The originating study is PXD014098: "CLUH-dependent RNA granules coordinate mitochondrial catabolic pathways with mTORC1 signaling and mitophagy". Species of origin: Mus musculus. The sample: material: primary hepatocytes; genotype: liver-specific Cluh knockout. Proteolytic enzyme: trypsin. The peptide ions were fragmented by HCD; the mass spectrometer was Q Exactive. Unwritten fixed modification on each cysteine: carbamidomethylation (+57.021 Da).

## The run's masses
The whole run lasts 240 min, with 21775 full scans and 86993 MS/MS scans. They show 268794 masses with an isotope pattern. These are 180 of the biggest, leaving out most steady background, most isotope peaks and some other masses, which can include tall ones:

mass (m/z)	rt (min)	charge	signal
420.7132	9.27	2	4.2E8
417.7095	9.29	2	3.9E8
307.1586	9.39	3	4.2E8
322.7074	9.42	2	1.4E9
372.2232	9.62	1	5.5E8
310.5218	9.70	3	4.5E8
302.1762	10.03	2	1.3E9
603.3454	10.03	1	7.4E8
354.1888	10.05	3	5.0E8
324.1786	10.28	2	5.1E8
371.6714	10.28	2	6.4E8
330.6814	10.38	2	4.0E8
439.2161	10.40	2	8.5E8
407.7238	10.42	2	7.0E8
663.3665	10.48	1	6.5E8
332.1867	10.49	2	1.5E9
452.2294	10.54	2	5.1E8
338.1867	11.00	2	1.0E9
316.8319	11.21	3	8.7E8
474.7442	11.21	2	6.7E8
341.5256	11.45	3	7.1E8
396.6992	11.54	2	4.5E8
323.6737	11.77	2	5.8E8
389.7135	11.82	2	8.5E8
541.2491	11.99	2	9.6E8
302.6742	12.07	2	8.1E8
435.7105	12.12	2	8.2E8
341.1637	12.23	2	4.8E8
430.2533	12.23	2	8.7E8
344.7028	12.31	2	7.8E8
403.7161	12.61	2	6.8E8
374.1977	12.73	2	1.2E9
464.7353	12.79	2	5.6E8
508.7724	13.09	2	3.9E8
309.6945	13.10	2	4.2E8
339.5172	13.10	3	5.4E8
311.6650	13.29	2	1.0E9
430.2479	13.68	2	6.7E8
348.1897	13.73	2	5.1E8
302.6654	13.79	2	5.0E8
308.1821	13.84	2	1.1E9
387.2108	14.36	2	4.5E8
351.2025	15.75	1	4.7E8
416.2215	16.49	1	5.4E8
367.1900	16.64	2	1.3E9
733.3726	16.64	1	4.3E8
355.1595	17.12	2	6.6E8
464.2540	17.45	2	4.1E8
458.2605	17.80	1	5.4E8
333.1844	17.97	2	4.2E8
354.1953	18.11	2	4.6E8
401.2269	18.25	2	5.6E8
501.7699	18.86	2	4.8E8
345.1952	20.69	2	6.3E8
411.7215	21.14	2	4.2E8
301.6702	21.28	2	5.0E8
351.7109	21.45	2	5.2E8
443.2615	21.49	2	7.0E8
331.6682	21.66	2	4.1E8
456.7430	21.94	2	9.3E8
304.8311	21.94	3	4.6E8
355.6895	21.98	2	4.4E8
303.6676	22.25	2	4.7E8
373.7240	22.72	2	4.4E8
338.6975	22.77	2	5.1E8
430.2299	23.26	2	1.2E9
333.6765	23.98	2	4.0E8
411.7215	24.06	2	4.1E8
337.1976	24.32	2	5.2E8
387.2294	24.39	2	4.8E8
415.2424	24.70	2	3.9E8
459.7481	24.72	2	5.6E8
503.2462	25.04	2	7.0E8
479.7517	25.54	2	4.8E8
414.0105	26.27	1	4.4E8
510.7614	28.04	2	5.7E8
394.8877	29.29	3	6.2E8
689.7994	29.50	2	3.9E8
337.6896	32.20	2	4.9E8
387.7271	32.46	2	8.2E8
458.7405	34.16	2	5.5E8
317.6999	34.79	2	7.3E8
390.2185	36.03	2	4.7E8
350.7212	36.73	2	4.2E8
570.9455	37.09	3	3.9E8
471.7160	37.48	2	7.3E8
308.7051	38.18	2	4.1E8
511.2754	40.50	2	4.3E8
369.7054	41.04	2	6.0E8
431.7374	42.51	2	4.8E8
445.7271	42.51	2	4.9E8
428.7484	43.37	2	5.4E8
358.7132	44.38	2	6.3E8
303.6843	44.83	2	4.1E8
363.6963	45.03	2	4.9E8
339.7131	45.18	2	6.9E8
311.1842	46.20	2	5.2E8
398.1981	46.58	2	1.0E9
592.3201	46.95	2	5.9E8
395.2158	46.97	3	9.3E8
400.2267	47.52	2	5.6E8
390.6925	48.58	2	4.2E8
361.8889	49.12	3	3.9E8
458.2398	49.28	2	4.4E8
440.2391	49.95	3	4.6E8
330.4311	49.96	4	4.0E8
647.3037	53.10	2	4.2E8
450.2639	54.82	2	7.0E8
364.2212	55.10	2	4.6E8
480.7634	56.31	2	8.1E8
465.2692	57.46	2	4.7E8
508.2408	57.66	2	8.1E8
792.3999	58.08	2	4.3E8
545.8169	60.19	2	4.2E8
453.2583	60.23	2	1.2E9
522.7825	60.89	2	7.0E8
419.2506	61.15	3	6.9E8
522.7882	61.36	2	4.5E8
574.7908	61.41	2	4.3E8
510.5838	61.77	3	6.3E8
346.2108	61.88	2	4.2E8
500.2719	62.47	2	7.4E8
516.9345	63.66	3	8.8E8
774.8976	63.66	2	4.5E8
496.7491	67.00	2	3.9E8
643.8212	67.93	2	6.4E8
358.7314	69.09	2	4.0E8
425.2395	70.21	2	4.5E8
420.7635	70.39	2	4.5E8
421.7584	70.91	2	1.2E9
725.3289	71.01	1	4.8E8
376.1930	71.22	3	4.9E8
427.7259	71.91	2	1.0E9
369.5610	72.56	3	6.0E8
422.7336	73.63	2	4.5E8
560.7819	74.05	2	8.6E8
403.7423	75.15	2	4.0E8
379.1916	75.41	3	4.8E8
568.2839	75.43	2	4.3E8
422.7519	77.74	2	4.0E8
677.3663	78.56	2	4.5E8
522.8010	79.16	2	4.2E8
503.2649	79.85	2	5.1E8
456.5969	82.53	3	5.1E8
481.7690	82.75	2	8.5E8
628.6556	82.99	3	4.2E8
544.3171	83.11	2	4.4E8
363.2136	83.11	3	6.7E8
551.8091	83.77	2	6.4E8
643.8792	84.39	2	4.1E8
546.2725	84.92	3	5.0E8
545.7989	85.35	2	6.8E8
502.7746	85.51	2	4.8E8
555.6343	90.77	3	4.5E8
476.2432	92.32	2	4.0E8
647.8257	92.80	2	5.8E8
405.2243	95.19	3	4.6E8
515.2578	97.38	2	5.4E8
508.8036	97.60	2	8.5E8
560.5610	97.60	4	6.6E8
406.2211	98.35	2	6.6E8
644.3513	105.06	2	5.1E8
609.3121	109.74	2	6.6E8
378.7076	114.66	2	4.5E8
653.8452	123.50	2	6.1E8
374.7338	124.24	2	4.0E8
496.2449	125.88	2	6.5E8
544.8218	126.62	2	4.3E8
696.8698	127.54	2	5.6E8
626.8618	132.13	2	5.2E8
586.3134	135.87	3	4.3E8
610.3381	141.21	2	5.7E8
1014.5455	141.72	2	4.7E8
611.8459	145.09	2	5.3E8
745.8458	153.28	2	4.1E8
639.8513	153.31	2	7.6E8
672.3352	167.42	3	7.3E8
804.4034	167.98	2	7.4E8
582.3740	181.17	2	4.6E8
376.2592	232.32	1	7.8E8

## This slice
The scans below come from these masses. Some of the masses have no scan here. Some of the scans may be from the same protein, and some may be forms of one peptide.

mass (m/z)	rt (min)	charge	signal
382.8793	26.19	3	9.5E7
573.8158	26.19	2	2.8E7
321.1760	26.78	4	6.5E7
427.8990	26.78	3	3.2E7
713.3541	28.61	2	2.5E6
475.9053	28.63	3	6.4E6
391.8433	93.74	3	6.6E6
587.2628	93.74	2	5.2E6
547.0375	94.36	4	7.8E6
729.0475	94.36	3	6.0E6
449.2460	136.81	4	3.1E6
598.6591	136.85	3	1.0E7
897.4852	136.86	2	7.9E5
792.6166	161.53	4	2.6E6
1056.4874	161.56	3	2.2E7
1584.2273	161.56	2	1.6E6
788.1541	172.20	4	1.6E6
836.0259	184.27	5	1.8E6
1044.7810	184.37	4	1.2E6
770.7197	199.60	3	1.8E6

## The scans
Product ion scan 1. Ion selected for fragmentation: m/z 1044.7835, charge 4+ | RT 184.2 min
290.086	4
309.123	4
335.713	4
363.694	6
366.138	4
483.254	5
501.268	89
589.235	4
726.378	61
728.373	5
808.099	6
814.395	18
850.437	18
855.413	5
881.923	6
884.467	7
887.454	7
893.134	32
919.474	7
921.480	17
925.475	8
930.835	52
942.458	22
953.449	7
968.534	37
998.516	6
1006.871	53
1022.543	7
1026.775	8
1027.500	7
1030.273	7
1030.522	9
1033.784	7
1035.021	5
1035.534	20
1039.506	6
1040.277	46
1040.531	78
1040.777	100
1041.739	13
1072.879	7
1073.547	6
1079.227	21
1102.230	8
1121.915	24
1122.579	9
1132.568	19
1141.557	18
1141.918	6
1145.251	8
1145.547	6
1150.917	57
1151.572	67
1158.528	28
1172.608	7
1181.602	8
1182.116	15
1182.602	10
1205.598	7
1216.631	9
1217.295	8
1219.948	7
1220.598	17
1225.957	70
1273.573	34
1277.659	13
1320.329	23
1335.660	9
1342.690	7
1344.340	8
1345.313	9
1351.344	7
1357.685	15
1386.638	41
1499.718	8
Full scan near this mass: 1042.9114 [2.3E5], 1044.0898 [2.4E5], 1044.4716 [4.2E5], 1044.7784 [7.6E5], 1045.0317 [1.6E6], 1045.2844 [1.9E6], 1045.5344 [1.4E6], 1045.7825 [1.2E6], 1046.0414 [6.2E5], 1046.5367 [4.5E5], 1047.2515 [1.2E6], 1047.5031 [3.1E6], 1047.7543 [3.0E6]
Peaks accounted for: y5 501.27; y7 +PQ 726.38; y7++ 363.69; y8 +E 855.41; y9 +S 942.46; y11 +DT 1158.53; y12 +D 1273.57; y13 +L 1386.64; y14 +I 1499.72; y23++ 1335.66; y31+++ 1205.60; b6 814.40; b8 +GR 1027.50; b20+++ 850.44; b21+++ +Q 893.13; b22+++ +I 930.84; b23+++ +L 968.53; b24+++ +D 1006.87; b28+++ 1150.92; b30+++ +PQ 1225.96; b33+++ +PGE 1320.33; y5-H2O 483.25; b9-H2O 1122.58; prec-H2O++++ 1040.28; prec-NH3++++ 1040.53; prec-NH3++++ iso1 1040.78
Match: VWLYHDGRLLRPRELEQQMQQILDDTSEPQPGEAK
Confidence: good

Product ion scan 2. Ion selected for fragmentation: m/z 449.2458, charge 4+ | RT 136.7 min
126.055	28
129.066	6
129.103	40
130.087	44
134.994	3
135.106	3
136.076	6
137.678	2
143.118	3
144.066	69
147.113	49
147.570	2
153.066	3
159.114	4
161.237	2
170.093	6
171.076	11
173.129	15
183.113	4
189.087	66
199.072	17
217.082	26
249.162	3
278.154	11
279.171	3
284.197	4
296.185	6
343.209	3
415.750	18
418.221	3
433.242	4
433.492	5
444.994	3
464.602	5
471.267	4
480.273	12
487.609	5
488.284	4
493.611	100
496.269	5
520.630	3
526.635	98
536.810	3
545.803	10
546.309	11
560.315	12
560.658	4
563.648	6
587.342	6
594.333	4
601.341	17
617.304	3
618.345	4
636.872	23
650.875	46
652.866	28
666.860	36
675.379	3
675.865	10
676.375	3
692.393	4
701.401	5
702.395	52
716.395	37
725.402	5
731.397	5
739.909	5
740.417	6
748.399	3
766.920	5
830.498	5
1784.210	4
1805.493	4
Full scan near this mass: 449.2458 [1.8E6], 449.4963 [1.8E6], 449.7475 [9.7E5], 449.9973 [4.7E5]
Peaks accounted for: y1 +K 147.11; y2 +M 278.15; y7 830.50; y7++ 415.75; y8++ +E 480.27; y9++ +L 536.81; y10++ +Y 618.35; y11+++ +R 464.60; y12++ +S 739.91; y12+++ 493.61; y13+++ +V 526.64; y14+++ +T 560.32; b2 +DT 217.08; b7++ 418.22; y1-H2O 129.10; y1-NH3 130.09; y4-NH3 471.27; y12-NH3++ 731.40; b2-H2O 199.07; a2 189.09; prec-NH3++++ 444.99; int(VSR) 343.21; Imm-Y 136.08; y12++ iso1 740.42
Match: DTVSRYLESVRPLMK
Confidence: firm

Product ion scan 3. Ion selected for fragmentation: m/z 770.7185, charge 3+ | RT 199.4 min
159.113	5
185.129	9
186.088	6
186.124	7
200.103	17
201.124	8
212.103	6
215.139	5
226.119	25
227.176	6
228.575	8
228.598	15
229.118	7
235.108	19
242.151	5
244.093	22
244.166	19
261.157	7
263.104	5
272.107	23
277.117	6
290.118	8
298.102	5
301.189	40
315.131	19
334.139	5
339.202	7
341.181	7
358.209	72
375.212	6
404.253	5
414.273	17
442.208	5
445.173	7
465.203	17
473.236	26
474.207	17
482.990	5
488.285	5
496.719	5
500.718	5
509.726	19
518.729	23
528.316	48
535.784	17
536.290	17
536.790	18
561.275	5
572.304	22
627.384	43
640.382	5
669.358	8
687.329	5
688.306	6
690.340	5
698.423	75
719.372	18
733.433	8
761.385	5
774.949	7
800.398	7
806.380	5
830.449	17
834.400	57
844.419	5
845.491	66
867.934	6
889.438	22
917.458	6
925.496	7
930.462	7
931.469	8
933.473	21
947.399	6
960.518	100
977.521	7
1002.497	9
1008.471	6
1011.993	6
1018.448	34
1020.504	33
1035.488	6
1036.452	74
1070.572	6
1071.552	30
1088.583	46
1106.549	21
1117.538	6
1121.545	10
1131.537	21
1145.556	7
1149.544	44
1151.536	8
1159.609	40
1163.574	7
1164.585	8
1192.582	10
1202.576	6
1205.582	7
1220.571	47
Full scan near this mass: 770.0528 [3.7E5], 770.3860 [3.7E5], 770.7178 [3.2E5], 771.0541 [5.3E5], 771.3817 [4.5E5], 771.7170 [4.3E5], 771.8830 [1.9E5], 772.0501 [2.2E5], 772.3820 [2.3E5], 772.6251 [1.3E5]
Peaks accounted for: y2 +PK 244.17; y3 +G 301.19; y4 +L 414.27; y5 +N 528.32; y6 +V 627.38; y7 +A 698.42; y8 +F 845.49; y9 +D 960.52; y10 +Q 1088.58; y11 +A 1159.61; b9 1036.45; b9++ 518.73; b10 +L 1149.54; b11 +A 1220.57; y10-H2O 1070.57; y10-NH3 1071.55; y10-H2O++ 535.78; b8-H2O 947.40; b8-H2O++ 474.21; b9-H2O 1018.45; b9-H2O++ 509.73; b10-H2O 1131.54; b11-H2O 1202.58; a10 1121.55; a11 1192.58; int(AL) 185.13; int(AQ) 200.10; int(DF-CO) 235.11; int(QD) 244.09; int(DF) 263.10; int(AQD) 315.13; int(DFA) 334.14; y10-H2O++ iso1 536.29; y10-H2O++ iso2 536.79
Match: EGDFQRMTALAQDFAVNLGPK via the M+2 peak
Confidence: firm

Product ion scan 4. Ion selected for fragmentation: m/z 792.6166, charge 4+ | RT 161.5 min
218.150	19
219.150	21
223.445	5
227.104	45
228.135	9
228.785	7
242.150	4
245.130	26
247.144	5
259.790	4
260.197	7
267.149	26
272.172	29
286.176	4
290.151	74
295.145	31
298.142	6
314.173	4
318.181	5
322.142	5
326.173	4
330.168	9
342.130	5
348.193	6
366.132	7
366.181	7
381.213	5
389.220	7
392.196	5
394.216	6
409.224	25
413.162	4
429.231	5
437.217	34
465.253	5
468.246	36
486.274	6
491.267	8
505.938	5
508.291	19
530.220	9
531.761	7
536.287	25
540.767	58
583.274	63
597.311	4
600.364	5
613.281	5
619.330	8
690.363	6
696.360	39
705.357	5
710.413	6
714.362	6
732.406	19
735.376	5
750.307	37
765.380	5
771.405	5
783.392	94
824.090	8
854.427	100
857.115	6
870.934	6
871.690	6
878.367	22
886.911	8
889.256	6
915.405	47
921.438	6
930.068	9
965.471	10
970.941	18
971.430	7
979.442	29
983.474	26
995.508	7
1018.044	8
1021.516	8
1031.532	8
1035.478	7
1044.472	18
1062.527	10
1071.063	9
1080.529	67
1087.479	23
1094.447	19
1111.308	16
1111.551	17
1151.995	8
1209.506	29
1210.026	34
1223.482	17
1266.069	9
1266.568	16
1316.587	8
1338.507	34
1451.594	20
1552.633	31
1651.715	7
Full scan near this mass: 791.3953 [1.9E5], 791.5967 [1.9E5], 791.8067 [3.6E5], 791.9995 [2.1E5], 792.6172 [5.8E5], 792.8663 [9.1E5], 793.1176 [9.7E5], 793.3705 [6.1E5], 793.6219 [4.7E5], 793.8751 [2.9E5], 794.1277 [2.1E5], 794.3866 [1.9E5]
Peaks accounted for: y2 +AK 218.15; y3 +Y 381.21; y4 +S 468.25; y5 +D 583.27; y6 +I 696.36; y7 +S 783.39; y7++ 392.20; y8 +A 854.43; y9 +E 983.47; y10 +P 1080.53; y10++ 540.77; y15++ 886.91; y16++ +G 915.41; y17++ +Q 979.44; y19++ +SE 1087.48; y20++ +E 1152.00; y21++ +D 1209.51; y22++ +L 1266.07; y23++ +T 1316.59; b3 +AAF 290.15; b4 +F 437.22; b5 +V 536.29; b18++ 1044.47; y7-H2O 765.38; y9-H2O 965.47; y10-H2O 1062.53; y10-H2O++ 531.76; y17-NH3++ 970.94; b6-H2O 619.33; b7-H2O 732.41; b18-H2O++ 1035.48; a4 409.22; a5 508.29; int(FV-CO) 219.15; int(PE) 227.10; int(FV) 247.14; int(FF-CO) 267.15; int(FF) 295.15; int(PEA) 298.14; int(SYA) 322.14; int(TLD) 330.17; int(EDP) 342.13; int(FVT) 348.19; int(DSY) 366.13; int(AFF) 366.18; int(FFV) 394.22; int(AFFV) 465.25; int(REED) 530.22; int(PEASID) 613.28; y22++ iso1 1266.57
Match: AAFFVTLDESEQGYREEDPEASIDSYAK
Confidence: firm

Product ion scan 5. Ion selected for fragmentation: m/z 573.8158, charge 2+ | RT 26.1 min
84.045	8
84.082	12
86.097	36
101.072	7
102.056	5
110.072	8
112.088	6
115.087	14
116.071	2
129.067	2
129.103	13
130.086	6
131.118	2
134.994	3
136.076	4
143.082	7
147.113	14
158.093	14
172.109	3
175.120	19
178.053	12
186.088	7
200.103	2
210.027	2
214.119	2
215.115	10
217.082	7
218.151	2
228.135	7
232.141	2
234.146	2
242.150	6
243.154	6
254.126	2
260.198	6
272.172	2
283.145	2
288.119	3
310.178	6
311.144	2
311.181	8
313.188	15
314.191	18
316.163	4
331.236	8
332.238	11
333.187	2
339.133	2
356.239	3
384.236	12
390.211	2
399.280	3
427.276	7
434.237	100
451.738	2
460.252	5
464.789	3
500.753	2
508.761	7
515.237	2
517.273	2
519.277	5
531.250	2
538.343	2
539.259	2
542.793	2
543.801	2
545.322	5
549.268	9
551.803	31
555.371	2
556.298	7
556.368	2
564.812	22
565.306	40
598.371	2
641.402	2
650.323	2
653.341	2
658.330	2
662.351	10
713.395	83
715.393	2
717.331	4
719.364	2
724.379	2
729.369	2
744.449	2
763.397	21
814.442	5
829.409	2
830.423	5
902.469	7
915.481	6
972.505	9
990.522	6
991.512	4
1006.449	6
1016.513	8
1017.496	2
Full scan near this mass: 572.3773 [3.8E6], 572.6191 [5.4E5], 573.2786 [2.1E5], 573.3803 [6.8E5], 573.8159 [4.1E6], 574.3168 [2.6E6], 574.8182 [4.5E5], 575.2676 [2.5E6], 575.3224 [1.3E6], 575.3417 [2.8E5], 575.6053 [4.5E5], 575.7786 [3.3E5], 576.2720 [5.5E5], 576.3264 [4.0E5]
Peaks accounted for: y1 +R 175.12; y2 +G 232.14; y3 +T 333.19; y4 +T 434.24; y5 +D 549.27; y6 +L 662.35; y7 +T 763.40; y8++ +R 460.25; y9++ +N 517.27; b2 +IN 228.14; b3 +R 384.24; b5 +TL 598.37; b6 +D 713.40; b7 +T 814.44; b8 +T 915.48; b9 +G 972.51; y1-NH3 158.09; y2-NH3 215.12; y3-NH3 316.16; y5-H2O 531.25; y8-NH3 902.47; y8-NH3++ 451.74; y9-NH3 1016.51; y9-NH3++ 508.76; a3 356.24; prec-H2O++ 564.81; prec-NH3++ 565.31; int(DT) 217.08; Imm-L/I 86.10; Imm-R-NH3 112.09
Match: INRTLDTTGR
Confidence: firm

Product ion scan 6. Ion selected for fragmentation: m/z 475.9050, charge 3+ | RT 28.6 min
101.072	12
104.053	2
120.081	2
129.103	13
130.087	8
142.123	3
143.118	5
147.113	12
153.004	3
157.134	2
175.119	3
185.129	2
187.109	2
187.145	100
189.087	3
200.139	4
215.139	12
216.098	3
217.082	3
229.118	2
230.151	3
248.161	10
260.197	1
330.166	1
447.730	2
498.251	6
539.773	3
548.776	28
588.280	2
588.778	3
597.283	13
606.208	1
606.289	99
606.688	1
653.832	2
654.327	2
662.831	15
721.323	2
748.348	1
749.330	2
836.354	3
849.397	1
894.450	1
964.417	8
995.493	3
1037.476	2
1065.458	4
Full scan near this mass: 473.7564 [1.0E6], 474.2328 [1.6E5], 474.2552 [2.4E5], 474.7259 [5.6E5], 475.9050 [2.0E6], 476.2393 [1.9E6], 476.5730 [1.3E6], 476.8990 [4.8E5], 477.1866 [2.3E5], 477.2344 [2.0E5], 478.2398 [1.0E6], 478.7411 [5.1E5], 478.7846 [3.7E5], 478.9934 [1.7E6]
Peaks accounted for: y1 +K 147.11; y2 +T 248.16; y8 894.45; y8++ 447.73; y9 +T 995.49; y9++ 498.25; y10++ +T 548.78; y11++ +D 606.29; y12++ +L 662.83; b2 +TL 215.14; b3 +D 330.17; y1-H2O 129.10; y1-NH3 130.09; y2-H2O 230.15; y10-H2O++ 539.77; y11-H2O++ 597.28; y12-H2O++ 653.83; a2 187.15; int(DT-CO) 189.09; int(SQ) 216.10; int(DT) 217.08; int(LD) 229.12; Imm-Q 101.07; Imm-M 104.05
Match: TLDTTGRMSSQTK
Confidence: firm

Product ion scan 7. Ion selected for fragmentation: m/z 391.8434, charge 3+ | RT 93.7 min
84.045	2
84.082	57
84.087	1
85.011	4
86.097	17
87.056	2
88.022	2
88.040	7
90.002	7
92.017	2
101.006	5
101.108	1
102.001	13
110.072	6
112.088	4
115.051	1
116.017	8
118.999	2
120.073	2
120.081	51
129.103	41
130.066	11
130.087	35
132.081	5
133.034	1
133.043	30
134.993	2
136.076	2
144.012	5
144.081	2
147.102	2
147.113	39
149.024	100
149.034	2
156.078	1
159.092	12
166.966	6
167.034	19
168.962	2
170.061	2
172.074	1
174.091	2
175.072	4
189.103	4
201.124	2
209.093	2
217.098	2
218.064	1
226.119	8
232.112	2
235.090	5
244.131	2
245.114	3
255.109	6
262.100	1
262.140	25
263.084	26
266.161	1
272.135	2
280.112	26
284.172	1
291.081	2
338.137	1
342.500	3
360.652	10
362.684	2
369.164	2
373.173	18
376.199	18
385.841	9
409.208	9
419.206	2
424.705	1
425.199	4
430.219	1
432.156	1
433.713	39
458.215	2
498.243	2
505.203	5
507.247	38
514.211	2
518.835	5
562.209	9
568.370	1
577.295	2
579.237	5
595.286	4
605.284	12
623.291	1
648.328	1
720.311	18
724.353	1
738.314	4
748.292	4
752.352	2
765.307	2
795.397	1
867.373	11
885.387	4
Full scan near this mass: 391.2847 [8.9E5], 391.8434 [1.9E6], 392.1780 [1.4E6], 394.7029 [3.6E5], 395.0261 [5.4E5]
Peaks accounted for: y1 +K 147.11; y2 +D 262.14; y3 +F 409.21; y4 +W 595.29; y5++ +R 376.20; y6++ +D 433.71; y7++ +F 507.25; b4 579.24; b5 +W 765.31; b7++ +FD 514.21; y1-H2O 129.10; y1-NH3 130.09; y2-H2O 244.13; y2-NH3 245.11; y6-H2O++ 424.71; y6-NH3++ 425.20; y7-H2O++ 498.24; b4-NH3 562.21; b5-NH3 748.29; b7-H2O++ 505.20; a1 133.04; a2 280.11; prec-H2O+++ 385.84; int(DR) 272.14; int(FDR) 419.21; int(DRW) 458.22; int(FDRW) 605.28; Imm-K-NH3 84.08; Imm-D 88.04; Imm-K 101.11; Imm-R-NH3 112.09; Imm-F 120.08; Imm-W 159.09
Match: CFDRWFDK
Confidence: firm

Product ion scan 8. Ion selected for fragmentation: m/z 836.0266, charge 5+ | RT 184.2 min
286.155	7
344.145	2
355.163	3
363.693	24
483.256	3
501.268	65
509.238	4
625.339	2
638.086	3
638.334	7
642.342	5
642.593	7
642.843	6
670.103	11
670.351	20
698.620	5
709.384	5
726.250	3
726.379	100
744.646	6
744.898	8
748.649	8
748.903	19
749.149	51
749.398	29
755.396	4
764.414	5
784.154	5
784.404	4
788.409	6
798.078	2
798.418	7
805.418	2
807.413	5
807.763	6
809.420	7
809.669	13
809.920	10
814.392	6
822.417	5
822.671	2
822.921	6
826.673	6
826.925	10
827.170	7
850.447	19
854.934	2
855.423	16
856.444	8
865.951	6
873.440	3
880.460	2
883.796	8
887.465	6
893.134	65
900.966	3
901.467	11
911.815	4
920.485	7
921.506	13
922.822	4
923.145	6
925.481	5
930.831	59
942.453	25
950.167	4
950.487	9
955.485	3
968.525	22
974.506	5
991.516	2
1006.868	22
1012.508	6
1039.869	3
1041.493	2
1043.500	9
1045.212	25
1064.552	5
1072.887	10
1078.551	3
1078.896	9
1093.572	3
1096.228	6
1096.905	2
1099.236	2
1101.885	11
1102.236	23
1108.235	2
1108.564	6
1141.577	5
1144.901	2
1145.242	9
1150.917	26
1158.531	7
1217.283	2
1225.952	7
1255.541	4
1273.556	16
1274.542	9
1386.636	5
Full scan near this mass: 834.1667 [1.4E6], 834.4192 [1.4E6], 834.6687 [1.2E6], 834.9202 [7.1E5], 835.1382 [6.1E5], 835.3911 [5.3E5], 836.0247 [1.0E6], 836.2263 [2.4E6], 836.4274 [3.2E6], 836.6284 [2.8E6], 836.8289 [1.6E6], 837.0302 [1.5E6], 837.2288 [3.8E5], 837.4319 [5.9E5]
Same neutral mass as scan 1, in a different charge state and at about the same time. Recurring here: scan 1's y5, y7, y7++, y8, y9, y11, y12 and y13.
Peaks accounted for: y5 501.27; y7 +PQ 726.38; y7++ 363.69; y8 +E 855.42; y9 +S 942.45; y10 +T 1043.50; y11 +D 1158.53; y12 +D 1273.56; y13 +L 1386.64; b2 +VW 286.16; b6 814.39; b19+++ 807.76; b20+++ +Q 850.45; b21+++ +Q 893.13; b22+++ +I 930.83; b23+++ +L 968.53; b24+++ +D 1006.87; b25+++ +D 1045.21; b26+++ +T 1078.90; b28+++ +SE 1150.92; b30+++ +PQ 1225.95; y5-H2O 483.26; y12-H2O 1255.54; int(LDD) 344.15; int(EPQ) 355.16; int(PQPGE) 509.24
Match: VWLYHDGRLLRPRELEQQMQQILDDTSEPQPGEAK
Confidence: good

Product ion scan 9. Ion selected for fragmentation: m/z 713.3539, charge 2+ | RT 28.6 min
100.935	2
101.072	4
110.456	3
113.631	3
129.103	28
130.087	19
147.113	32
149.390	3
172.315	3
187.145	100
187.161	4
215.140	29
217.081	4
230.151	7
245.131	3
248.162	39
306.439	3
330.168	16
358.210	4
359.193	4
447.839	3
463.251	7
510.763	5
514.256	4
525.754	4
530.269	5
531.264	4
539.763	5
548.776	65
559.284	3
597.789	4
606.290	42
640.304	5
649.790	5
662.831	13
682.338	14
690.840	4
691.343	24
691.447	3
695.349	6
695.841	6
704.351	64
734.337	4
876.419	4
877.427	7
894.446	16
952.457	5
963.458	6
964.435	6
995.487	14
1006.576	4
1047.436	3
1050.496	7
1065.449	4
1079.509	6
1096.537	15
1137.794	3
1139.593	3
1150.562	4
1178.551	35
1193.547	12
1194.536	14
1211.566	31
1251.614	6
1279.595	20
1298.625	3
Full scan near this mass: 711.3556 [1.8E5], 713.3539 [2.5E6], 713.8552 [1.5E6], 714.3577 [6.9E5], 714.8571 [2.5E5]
Same neutral mass as scan 6, at another charge and at about the same time. Shared peaks include that scan's b3, y1, y2, y8, y9, y10++, y11++ and y12++.
Peaks accounted for: y1 +K 147.11; y2 +T 248.16; y4 +SQ 463.25; y8 894.45; y9 +T 995.49; y10 +T 1096.54; y10++ 548.78; y11 +D 1211.57; y11++ 606.29; y12++ +L 662.83; b2 +TL 215.14; b3 +D 330.17; b8 876.42; b9 +S 963.46; b10 +S 1050.50; b10++ 525.75; b11 +Q 1178.55; b12 +T 1279.60; b12++ 640.30; y1-H2O 129.10; y1-NH3 130.09; y2-H2O 230.15; y3-H2O 358.21; y3-NH3 359.19; y8-NH3 877.43; y10-NH3 1079.51; y10-H2O++ 539.76; y11-H2O 1193.55; y11-NH3 1194.54; b5-H2O 514.26; a2 187.15; a11 1150.56; prec-H2O++ 704.35; int(DT) 217.08; Imm-Q 101.07
Match: TLDTTGRMSSQTK
Confidence: firm

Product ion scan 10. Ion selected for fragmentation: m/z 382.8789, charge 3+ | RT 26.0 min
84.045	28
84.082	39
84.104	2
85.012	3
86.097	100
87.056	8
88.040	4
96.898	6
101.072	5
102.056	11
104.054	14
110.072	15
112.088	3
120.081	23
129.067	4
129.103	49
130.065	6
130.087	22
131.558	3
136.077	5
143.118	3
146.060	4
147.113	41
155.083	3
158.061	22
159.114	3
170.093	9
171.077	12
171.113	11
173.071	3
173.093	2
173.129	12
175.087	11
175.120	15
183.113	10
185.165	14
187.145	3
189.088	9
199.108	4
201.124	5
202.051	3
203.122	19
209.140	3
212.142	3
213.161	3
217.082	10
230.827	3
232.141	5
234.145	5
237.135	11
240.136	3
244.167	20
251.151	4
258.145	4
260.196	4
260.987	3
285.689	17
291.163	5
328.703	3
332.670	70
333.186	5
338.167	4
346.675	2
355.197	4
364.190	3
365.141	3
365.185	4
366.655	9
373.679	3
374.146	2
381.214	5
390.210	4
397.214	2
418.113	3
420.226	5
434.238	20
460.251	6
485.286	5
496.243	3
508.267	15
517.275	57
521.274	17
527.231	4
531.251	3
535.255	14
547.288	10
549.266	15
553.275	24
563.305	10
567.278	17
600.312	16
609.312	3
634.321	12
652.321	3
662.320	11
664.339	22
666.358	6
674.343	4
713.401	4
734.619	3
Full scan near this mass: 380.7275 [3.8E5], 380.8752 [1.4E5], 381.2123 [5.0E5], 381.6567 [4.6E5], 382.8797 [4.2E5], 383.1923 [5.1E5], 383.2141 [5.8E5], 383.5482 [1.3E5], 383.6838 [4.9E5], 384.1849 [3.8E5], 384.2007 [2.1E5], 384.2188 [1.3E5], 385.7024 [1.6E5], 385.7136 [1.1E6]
Same neutral mass as scan 5, in a different charge state and at about the same time. Shared peaks include scan 5's b6, y1, y2, y3, y4, y5, y8++ and y9++.
Peaks accounted for: y1 +R 175.12; y2 +G 232.14; y3 +T 333.19; y4 +T 434.24; y5 +D 549.27; y8++ +RTL 460.25; y9++ +N 517.28; b4 485.29; b6 +LD 713.40; y5-H2O 531.25; y9-H2O++ 508.27; Imm-L/I 86.10; Imm-N 87.06; Imm-D 88.04; Imm-R-NH3 112.09
Match: INRTLDTTGR
Confidence: firm

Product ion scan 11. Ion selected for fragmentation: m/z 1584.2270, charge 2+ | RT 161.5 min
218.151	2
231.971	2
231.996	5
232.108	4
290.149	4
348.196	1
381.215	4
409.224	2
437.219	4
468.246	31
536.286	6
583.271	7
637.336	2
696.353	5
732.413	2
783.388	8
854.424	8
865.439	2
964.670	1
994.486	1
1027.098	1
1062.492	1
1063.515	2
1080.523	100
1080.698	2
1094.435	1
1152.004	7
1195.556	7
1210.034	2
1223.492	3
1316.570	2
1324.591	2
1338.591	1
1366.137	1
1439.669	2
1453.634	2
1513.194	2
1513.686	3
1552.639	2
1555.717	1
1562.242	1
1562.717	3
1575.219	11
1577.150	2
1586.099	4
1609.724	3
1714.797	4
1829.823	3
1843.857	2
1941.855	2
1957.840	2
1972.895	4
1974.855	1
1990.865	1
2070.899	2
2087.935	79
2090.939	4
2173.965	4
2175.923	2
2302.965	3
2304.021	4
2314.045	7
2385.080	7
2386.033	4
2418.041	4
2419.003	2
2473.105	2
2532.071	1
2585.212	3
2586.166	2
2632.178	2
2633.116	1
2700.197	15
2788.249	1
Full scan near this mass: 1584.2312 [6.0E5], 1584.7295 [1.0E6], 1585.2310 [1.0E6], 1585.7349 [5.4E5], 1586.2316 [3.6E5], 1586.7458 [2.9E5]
Same neutral mass as scan 4, in a different charge state and at about the same time. Recurring here: scan 4's y4, y5, y6, y7, y8, y10, y20++ and y23++.
Peaks accounted for: y2 +AK 218.15; y3 +Y 381.22; y4 +S 468.25; y5 +D 583.27; y6 +I 696.35; y7 +S 783.39; y8 +A 854.42; y10 +PE 1080.52; y11 +D 1195.56; y12 +E 1324.59; y13 +E 1453.63; y14 +R 1609.72; y16 +GY 1829.82; y17 +Q 1957.84; y19 +SE 2173.97; y20 +E 2302.97; y20++ 1152.00; y21 +D 2418.04; y23 +TL 2632.18; y23++ 1316.57; y24++ +V 1366.14; y25++ +F 1439.67; y26++ +F 1513.19; b3 +AAF 290.15; b4 +F 437.22; b5 +V 536.29; b6 +T 637.34; b8 +LD 865.44; b9 +E 994.49; b15 1714.80; b16 +E 1843.86; b17 +E 1972.90; b18 +D 2087.94; b20 +PE 2314.05; b21 +A 2385.08; b23 +SI 2585.21; b24 +D 2700.20; y10-H2O 1062.49; b7-H2O 732.41; b10-H2O 1063.52; b18-NH3 2070.90; a4 409.22; prec-H2O++ 1575.22; y26++ iso1 1513.69
Match: AAFFVTLDESEQGYREEDPEASIDSYAK
Confidence: firm

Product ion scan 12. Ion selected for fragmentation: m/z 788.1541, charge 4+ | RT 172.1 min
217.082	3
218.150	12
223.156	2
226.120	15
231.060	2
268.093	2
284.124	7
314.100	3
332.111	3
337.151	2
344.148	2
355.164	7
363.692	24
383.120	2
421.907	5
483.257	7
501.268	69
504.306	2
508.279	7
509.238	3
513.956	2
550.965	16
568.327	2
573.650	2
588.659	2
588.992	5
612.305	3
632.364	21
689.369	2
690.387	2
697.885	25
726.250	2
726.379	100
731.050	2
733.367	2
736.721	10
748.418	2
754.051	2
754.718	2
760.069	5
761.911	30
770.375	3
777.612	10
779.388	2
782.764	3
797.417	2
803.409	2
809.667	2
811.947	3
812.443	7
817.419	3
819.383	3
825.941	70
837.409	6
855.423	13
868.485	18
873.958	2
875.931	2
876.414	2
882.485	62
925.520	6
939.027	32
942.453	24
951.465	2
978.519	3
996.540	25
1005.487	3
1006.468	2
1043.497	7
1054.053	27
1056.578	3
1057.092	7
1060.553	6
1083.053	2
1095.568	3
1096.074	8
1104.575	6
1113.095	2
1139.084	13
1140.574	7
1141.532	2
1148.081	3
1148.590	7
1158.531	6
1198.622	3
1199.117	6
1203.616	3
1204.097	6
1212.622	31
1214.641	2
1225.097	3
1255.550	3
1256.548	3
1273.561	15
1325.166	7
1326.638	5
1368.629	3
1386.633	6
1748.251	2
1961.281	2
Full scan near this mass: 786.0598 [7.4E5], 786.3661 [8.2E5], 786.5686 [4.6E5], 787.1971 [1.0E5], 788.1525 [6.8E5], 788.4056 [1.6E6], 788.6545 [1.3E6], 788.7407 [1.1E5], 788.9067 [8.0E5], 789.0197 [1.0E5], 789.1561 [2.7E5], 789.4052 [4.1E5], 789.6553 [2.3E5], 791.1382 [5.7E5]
Against scan 8, the neutral mass is about 1026.51 Da lighter. Recurring here: that scan's y7, y7++, y8, y9, y10, y11, y12 and y13. Moved by the same mass, divided by the ion's charge: scan 8's b20+++ to 508.28 (b12+++ here), b21+++ to 550.97 (b13+++ here), b22+++ to 588.66 (b14+++ here), b26+++ to 736.72 (b18+++ here).
Peaks accounted for: y2 +AK 218.15; y5 +PGE 501.27; y7 +PQ 726.38; y7++ 363.69; y8 +E 855.42; y9 +S 942.45; y10 +T 1043.50; y11 +D 1158.53; y12 +D 1273.56; y13 +L 1386.63; b8++ 504.31; b9++ +Q 568.33; b10++ +Q 632.36; b10+++ 421.91; b11++ +M 697.89; b12++ +Q 761.91; b12+++ 508.28; b13++ +Q 825.94; b13+++ 550.97; b14++ +I 882.49; b14+++ 588.66; b15++ +L 939.03; b16++ +D 996.54; b17++ +D 1054.05; b18++ +T 1104.58; b18+++ 736.72; b20++ +SE 1212.62; b22++ +PQ 1325.17; y5-H2O 483.26; y6-NH3 612.31; y8-H2O 837.41; y12-H2O 1255.55; y13-H2O 1368.63; y23-H2O++ 1326.64; b11-NH3++ 689.37; b18-H2O++ 1095.57; b18-NH3++ 1096.07; b19-H2O++ 1139.08; b20-H2O++ 1203.62; b20-NH3++ 1204.10; int(DT) 217.08; int(PQ) 226.12; int(DD) 231.06; int(PGE) 284.12; int(DDT-H2O) 314.10; int(DDT) 332.11; int(EPQ-H2O) 337.15; int(LDD) 344.15; int(EPQ) 355.16; int(PQPGE) 509.24; y12-H2O iso1 1256.55
Match: LLRPRELEQQMQQILDDTSEPQPGEAK
Confidence: firm

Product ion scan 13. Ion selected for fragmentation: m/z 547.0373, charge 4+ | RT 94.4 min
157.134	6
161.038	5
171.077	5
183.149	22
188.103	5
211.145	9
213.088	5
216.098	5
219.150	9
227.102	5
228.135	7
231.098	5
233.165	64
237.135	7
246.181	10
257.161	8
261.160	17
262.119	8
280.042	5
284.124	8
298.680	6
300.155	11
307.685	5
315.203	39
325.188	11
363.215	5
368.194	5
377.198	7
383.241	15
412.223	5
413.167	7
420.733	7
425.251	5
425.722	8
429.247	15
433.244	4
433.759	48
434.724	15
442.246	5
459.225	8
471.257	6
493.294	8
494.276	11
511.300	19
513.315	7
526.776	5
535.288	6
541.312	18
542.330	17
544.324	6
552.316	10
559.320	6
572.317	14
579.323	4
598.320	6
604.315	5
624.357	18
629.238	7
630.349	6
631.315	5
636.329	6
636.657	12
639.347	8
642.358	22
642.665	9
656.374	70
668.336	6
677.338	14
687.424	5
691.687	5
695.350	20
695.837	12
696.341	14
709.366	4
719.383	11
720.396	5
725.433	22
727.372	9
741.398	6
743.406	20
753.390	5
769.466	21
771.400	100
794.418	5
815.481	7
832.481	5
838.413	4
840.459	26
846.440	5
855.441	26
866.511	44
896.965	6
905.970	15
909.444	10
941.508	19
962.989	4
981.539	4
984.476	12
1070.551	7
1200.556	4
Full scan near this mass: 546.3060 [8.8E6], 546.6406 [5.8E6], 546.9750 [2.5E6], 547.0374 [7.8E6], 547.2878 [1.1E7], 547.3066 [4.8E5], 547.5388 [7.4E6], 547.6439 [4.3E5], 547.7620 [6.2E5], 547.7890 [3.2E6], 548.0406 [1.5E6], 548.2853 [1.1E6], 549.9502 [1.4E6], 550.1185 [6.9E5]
Peaks accounted for: y2 +VK 246.18; y3 +H 383.24; y4 +Q 511.30; y6 +TI 725.43; y6++ 363.22; y7 +D 840.46; y7++ 420.73; y8 +T 941.51; y8++ 471.26; y9 +E 1070.55; y12++ +PGE 677.34; y15++ +SRI 855.44; y16++ +T 905.97; y16+++ 604.32; y17++ +N 962.99; b2 +LF 261.16; b6 719.38; y4-NH3 494.28; y7-NH3++ 412.22; y9-H2O++ 526.78; y12-H2O++ 668.34; y15-H2O++ 846.44; y16-H2O++ 896.97; b4-NH3 459.23; a2 233.17; int(PGE) 284.12; int(PGEE) 413.17
Match: LFNTSRIPGEETDTIQHVK
Confidence: firm
Probable second peptide in the scan: GVREVTEPLNLNPAK, charge 3, m/z 546.31; its peaks: y3 315.20; y4 429.25; b5 541.31; y5 542.33; b6 642.36; y6 656.37; b7 771.40; y8 866.51; b9 981.54

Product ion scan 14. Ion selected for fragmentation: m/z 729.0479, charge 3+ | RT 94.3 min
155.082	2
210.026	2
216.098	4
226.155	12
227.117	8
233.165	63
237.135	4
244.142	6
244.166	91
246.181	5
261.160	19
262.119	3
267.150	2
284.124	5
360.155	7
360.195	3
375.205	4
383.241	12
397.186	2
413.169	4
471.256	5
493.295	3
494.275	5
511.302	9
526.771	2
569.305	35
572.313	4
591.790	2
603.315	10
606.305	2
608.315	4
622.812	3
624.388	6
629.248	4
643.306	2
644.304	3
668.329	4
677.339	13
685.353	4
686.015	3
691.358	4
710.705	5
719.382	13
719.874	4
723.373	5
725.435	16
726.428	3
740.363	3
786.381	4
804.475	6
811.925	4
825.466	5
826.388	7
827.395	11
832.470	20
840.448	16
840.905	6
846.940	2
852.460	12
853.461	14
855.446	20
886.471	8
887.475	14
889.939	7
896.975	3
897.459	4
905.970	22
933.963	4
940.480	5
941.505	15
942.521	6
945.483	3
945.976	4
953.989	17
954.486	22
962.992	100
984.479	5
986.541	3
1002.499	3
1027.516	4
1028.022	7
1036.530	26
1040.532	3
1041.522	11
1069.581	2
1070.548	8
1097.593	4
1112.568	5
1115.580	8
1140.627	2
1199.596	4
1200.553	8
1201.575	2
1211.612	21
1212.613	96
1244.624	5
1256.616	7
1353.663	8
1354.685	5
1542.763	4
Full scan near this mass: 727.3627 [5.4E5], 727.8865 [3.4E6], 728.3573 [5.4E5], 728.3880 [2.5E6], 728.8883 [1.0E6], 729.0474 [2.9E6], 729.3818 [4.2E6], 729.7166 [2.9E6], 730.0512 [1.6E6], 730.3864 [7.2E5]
Same neutral mass as scan 13, in a different charge state and at about the same time. Recurring here: scan 13's y7, y8, y8++, y9, y12++, y15++, y16++ and y17++.
Peaks accounted for: y2 +VK 246.18; y3 +H 383.24; y4 +Q 511.30; y5 +I 624.39; y6 +T 725.44; y7 +D 840.45; y8 +T 941.51; y8++ 471.26; y9 +E 1070.55; y10 +E 1199.60; y11 +G 1256.62; y12 +P 1353.66; y12++ 677.34; y14++ +RI 811.93; y15++ +S 855.45; y16++ +T 905.97; y17++ +N 962.99; y18++ +F 1036.53; b2 +LF 261.16; b3 +N 375.21; b6 +TSR 719.38; b6++ 360.20; b7 +I 832.47; b9 +PG 986.54; b10 +E 1115.58; b11 +E 1244.62; b11++ 622.81; y4-NH3 494.28; y9-H2O++ 526.77; y10-NH3++ 591.79; y12-H2O++ 668.33; y15-NH3++ 846.94; y16-H2O++ 896.98; y16-NH3++ 897.46; y17-H2O++ 953.99; y17-NH3++ 954.49; y18-H2O++ 1027.52; y18-NH3++ 1028.02; b10-H2O 1097.59; a2 233.17; a7 804.48; prec-NH3+++ 723.37; int(PG) 155.08; int(NT) 216.10; int(HV) 237.14; int(FN) 262.12; int(PGE) 284.12; int(PGEE) 413.17
Match: LFNTSRIPGEETDTIQHVK
Confidence: firm
Probable second peptide in the scan: SRPIDPSVPFDPK, charge 2, m/z 727.89; its peaks: b2 244.14; y2 244.17; b5 569.31; y5 603.32; b8 852.46; y8 886.47; b11 1211.61

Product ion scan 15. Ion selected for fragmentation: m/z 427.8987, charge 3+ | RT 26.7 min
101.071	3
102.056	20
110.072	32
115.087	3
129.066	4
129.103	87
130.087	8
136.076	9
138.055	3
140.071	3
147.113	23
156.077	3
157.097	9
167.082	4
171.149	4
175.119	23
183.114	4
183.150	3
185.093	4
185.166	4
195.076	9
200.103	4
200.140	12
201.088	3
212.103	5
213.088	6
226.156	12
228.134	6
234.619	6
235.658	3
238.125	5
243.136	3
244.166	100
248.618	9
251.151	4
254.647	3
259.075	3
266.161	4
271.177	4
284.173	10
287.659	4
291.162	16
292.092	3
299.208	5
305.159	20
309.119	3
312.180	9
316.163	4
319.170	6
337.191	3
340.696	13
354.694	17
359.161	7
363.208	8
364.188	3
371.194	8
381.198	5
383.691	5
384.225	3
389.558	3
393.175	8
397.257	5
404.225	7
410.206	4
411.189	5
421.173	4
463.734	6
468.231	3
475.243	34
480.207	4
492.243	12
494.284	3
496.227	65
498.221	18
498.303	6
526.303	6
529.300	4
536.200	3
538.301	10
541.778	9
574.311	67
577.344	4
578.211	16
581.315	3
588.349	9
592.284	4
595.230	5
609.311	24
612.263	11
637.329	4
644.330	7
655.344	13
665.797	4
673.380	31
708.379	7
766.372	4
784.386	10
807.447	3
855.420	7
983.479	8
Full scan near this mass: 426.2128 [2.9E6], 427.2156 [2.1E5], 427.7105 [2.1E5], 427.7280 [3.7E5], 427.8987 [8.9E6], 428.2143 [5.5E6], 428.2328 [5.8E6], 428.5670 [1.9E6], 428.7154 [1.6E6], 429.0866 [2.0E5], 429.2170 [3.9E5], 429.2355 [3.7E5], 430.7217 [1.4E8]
Peaks accounted for: y1 +R 175.12; y2 +H 312.18; y3 +Y 475.24; y3++ 238.13; y4 +V 574.31; y4++ 287.66; y5 +V 673.38; y5++ 337.19; y9+++ 389.56; b4 496.23; b4++ 248.62; b5 +I 609.31; b5++ 305.16; b6 +V 708.38; b6++ 354.69; b7 +V 807.45; b7++ 404.23; b5-NH3 592.28; a4 468.23; a5 581.32; int(SRH) 381.20; int(SRHI) 494.28; Imm-H 110.07; Imm-Y 136.08
Match: DSRHIVVYHR
Confidence: firm
Probable second peptide in the scan: AKVGAAEEELHK, charge 3, m/z 427.90; its peaks: y1 147.11; b2 200.14; y2 284.17; b3 299.21; y3 397.26; b6 498.30; y4 526.30; y5 655.34; y6 784.39; y7 855.42; y9 983.48

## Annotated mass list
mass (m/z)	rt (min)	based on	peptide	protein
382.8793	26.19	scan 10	INRTLDTTGR	Cpt1a
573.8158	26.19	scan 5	INRTLDTTGR	Cpt1a
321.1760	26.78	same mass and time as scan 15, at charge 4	DSRHIVVYHR	Cpt1a
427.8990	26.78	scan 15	DSRHIVVYHR	Cpt1a
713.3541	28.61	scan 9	TLDTTGRMSSQTK	Cpt1a
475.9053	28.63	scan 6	TLDTTGRMSSQTK	Cpt1a
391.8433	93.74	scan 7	CFDRWFDK	Cpt1a
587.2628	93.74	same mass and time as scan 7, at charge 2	CFDRWFDK	Cpt1a
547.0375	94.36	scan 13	LFNTSRIPGEETDTIQHVK	Cpt1a
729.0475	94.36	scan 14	LFNTSRIPGEETDTIQHVK	Cpt1a
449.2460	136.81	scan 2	DTVSRYLESVRPLMK	Cpt1a
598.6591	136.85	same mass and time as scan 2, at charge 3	DTVSRYLESVRPLMK	Cpt1a
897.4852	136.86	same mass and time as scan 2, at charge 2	DTVSRYLESVRPLMK	Cpt1a
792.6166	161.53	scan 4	AAFFVTLDESEQGYREEDPEASIDSYAK	Cpt1a
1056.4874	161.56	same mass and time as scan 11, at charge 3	AAFFVTLDESEQGYREEDPEASIDSYAK	Cpt1a
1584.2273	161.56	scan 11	AAFFVTLDESEQGYREEDPEASIDSYAK	Cpt1a
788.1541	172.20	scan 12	LLRPRELEQQMQQILDDTSEPQPGEAK	Cpt1a
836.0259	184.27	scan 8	VWLYHDGRLLRPRELEQQMQQILDDTSEPQPGEAK	Cpt1a
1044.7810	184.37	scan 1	VWLYHDGRLLRPRELEQQMQQILDDTSEPQPGEAK	Cpt1a
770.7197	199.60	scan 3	EGDFQRMTALAQDFAVNLGPK via the M+2 peak	Cpt1a

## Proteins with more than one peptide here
- Scans 1, 2, 3, 4, 5, 6, 7, 8, 9, 10, 11, 12, 13, 14 and 15: 10 peptides of Carnitine O-palmitoyltransferase 1, liver isoform (Cpt1a, P97742). These scans cover residues 87-102, 181-216, 311-339, 345-379, 414-441 and 448-455 of its 773 residues.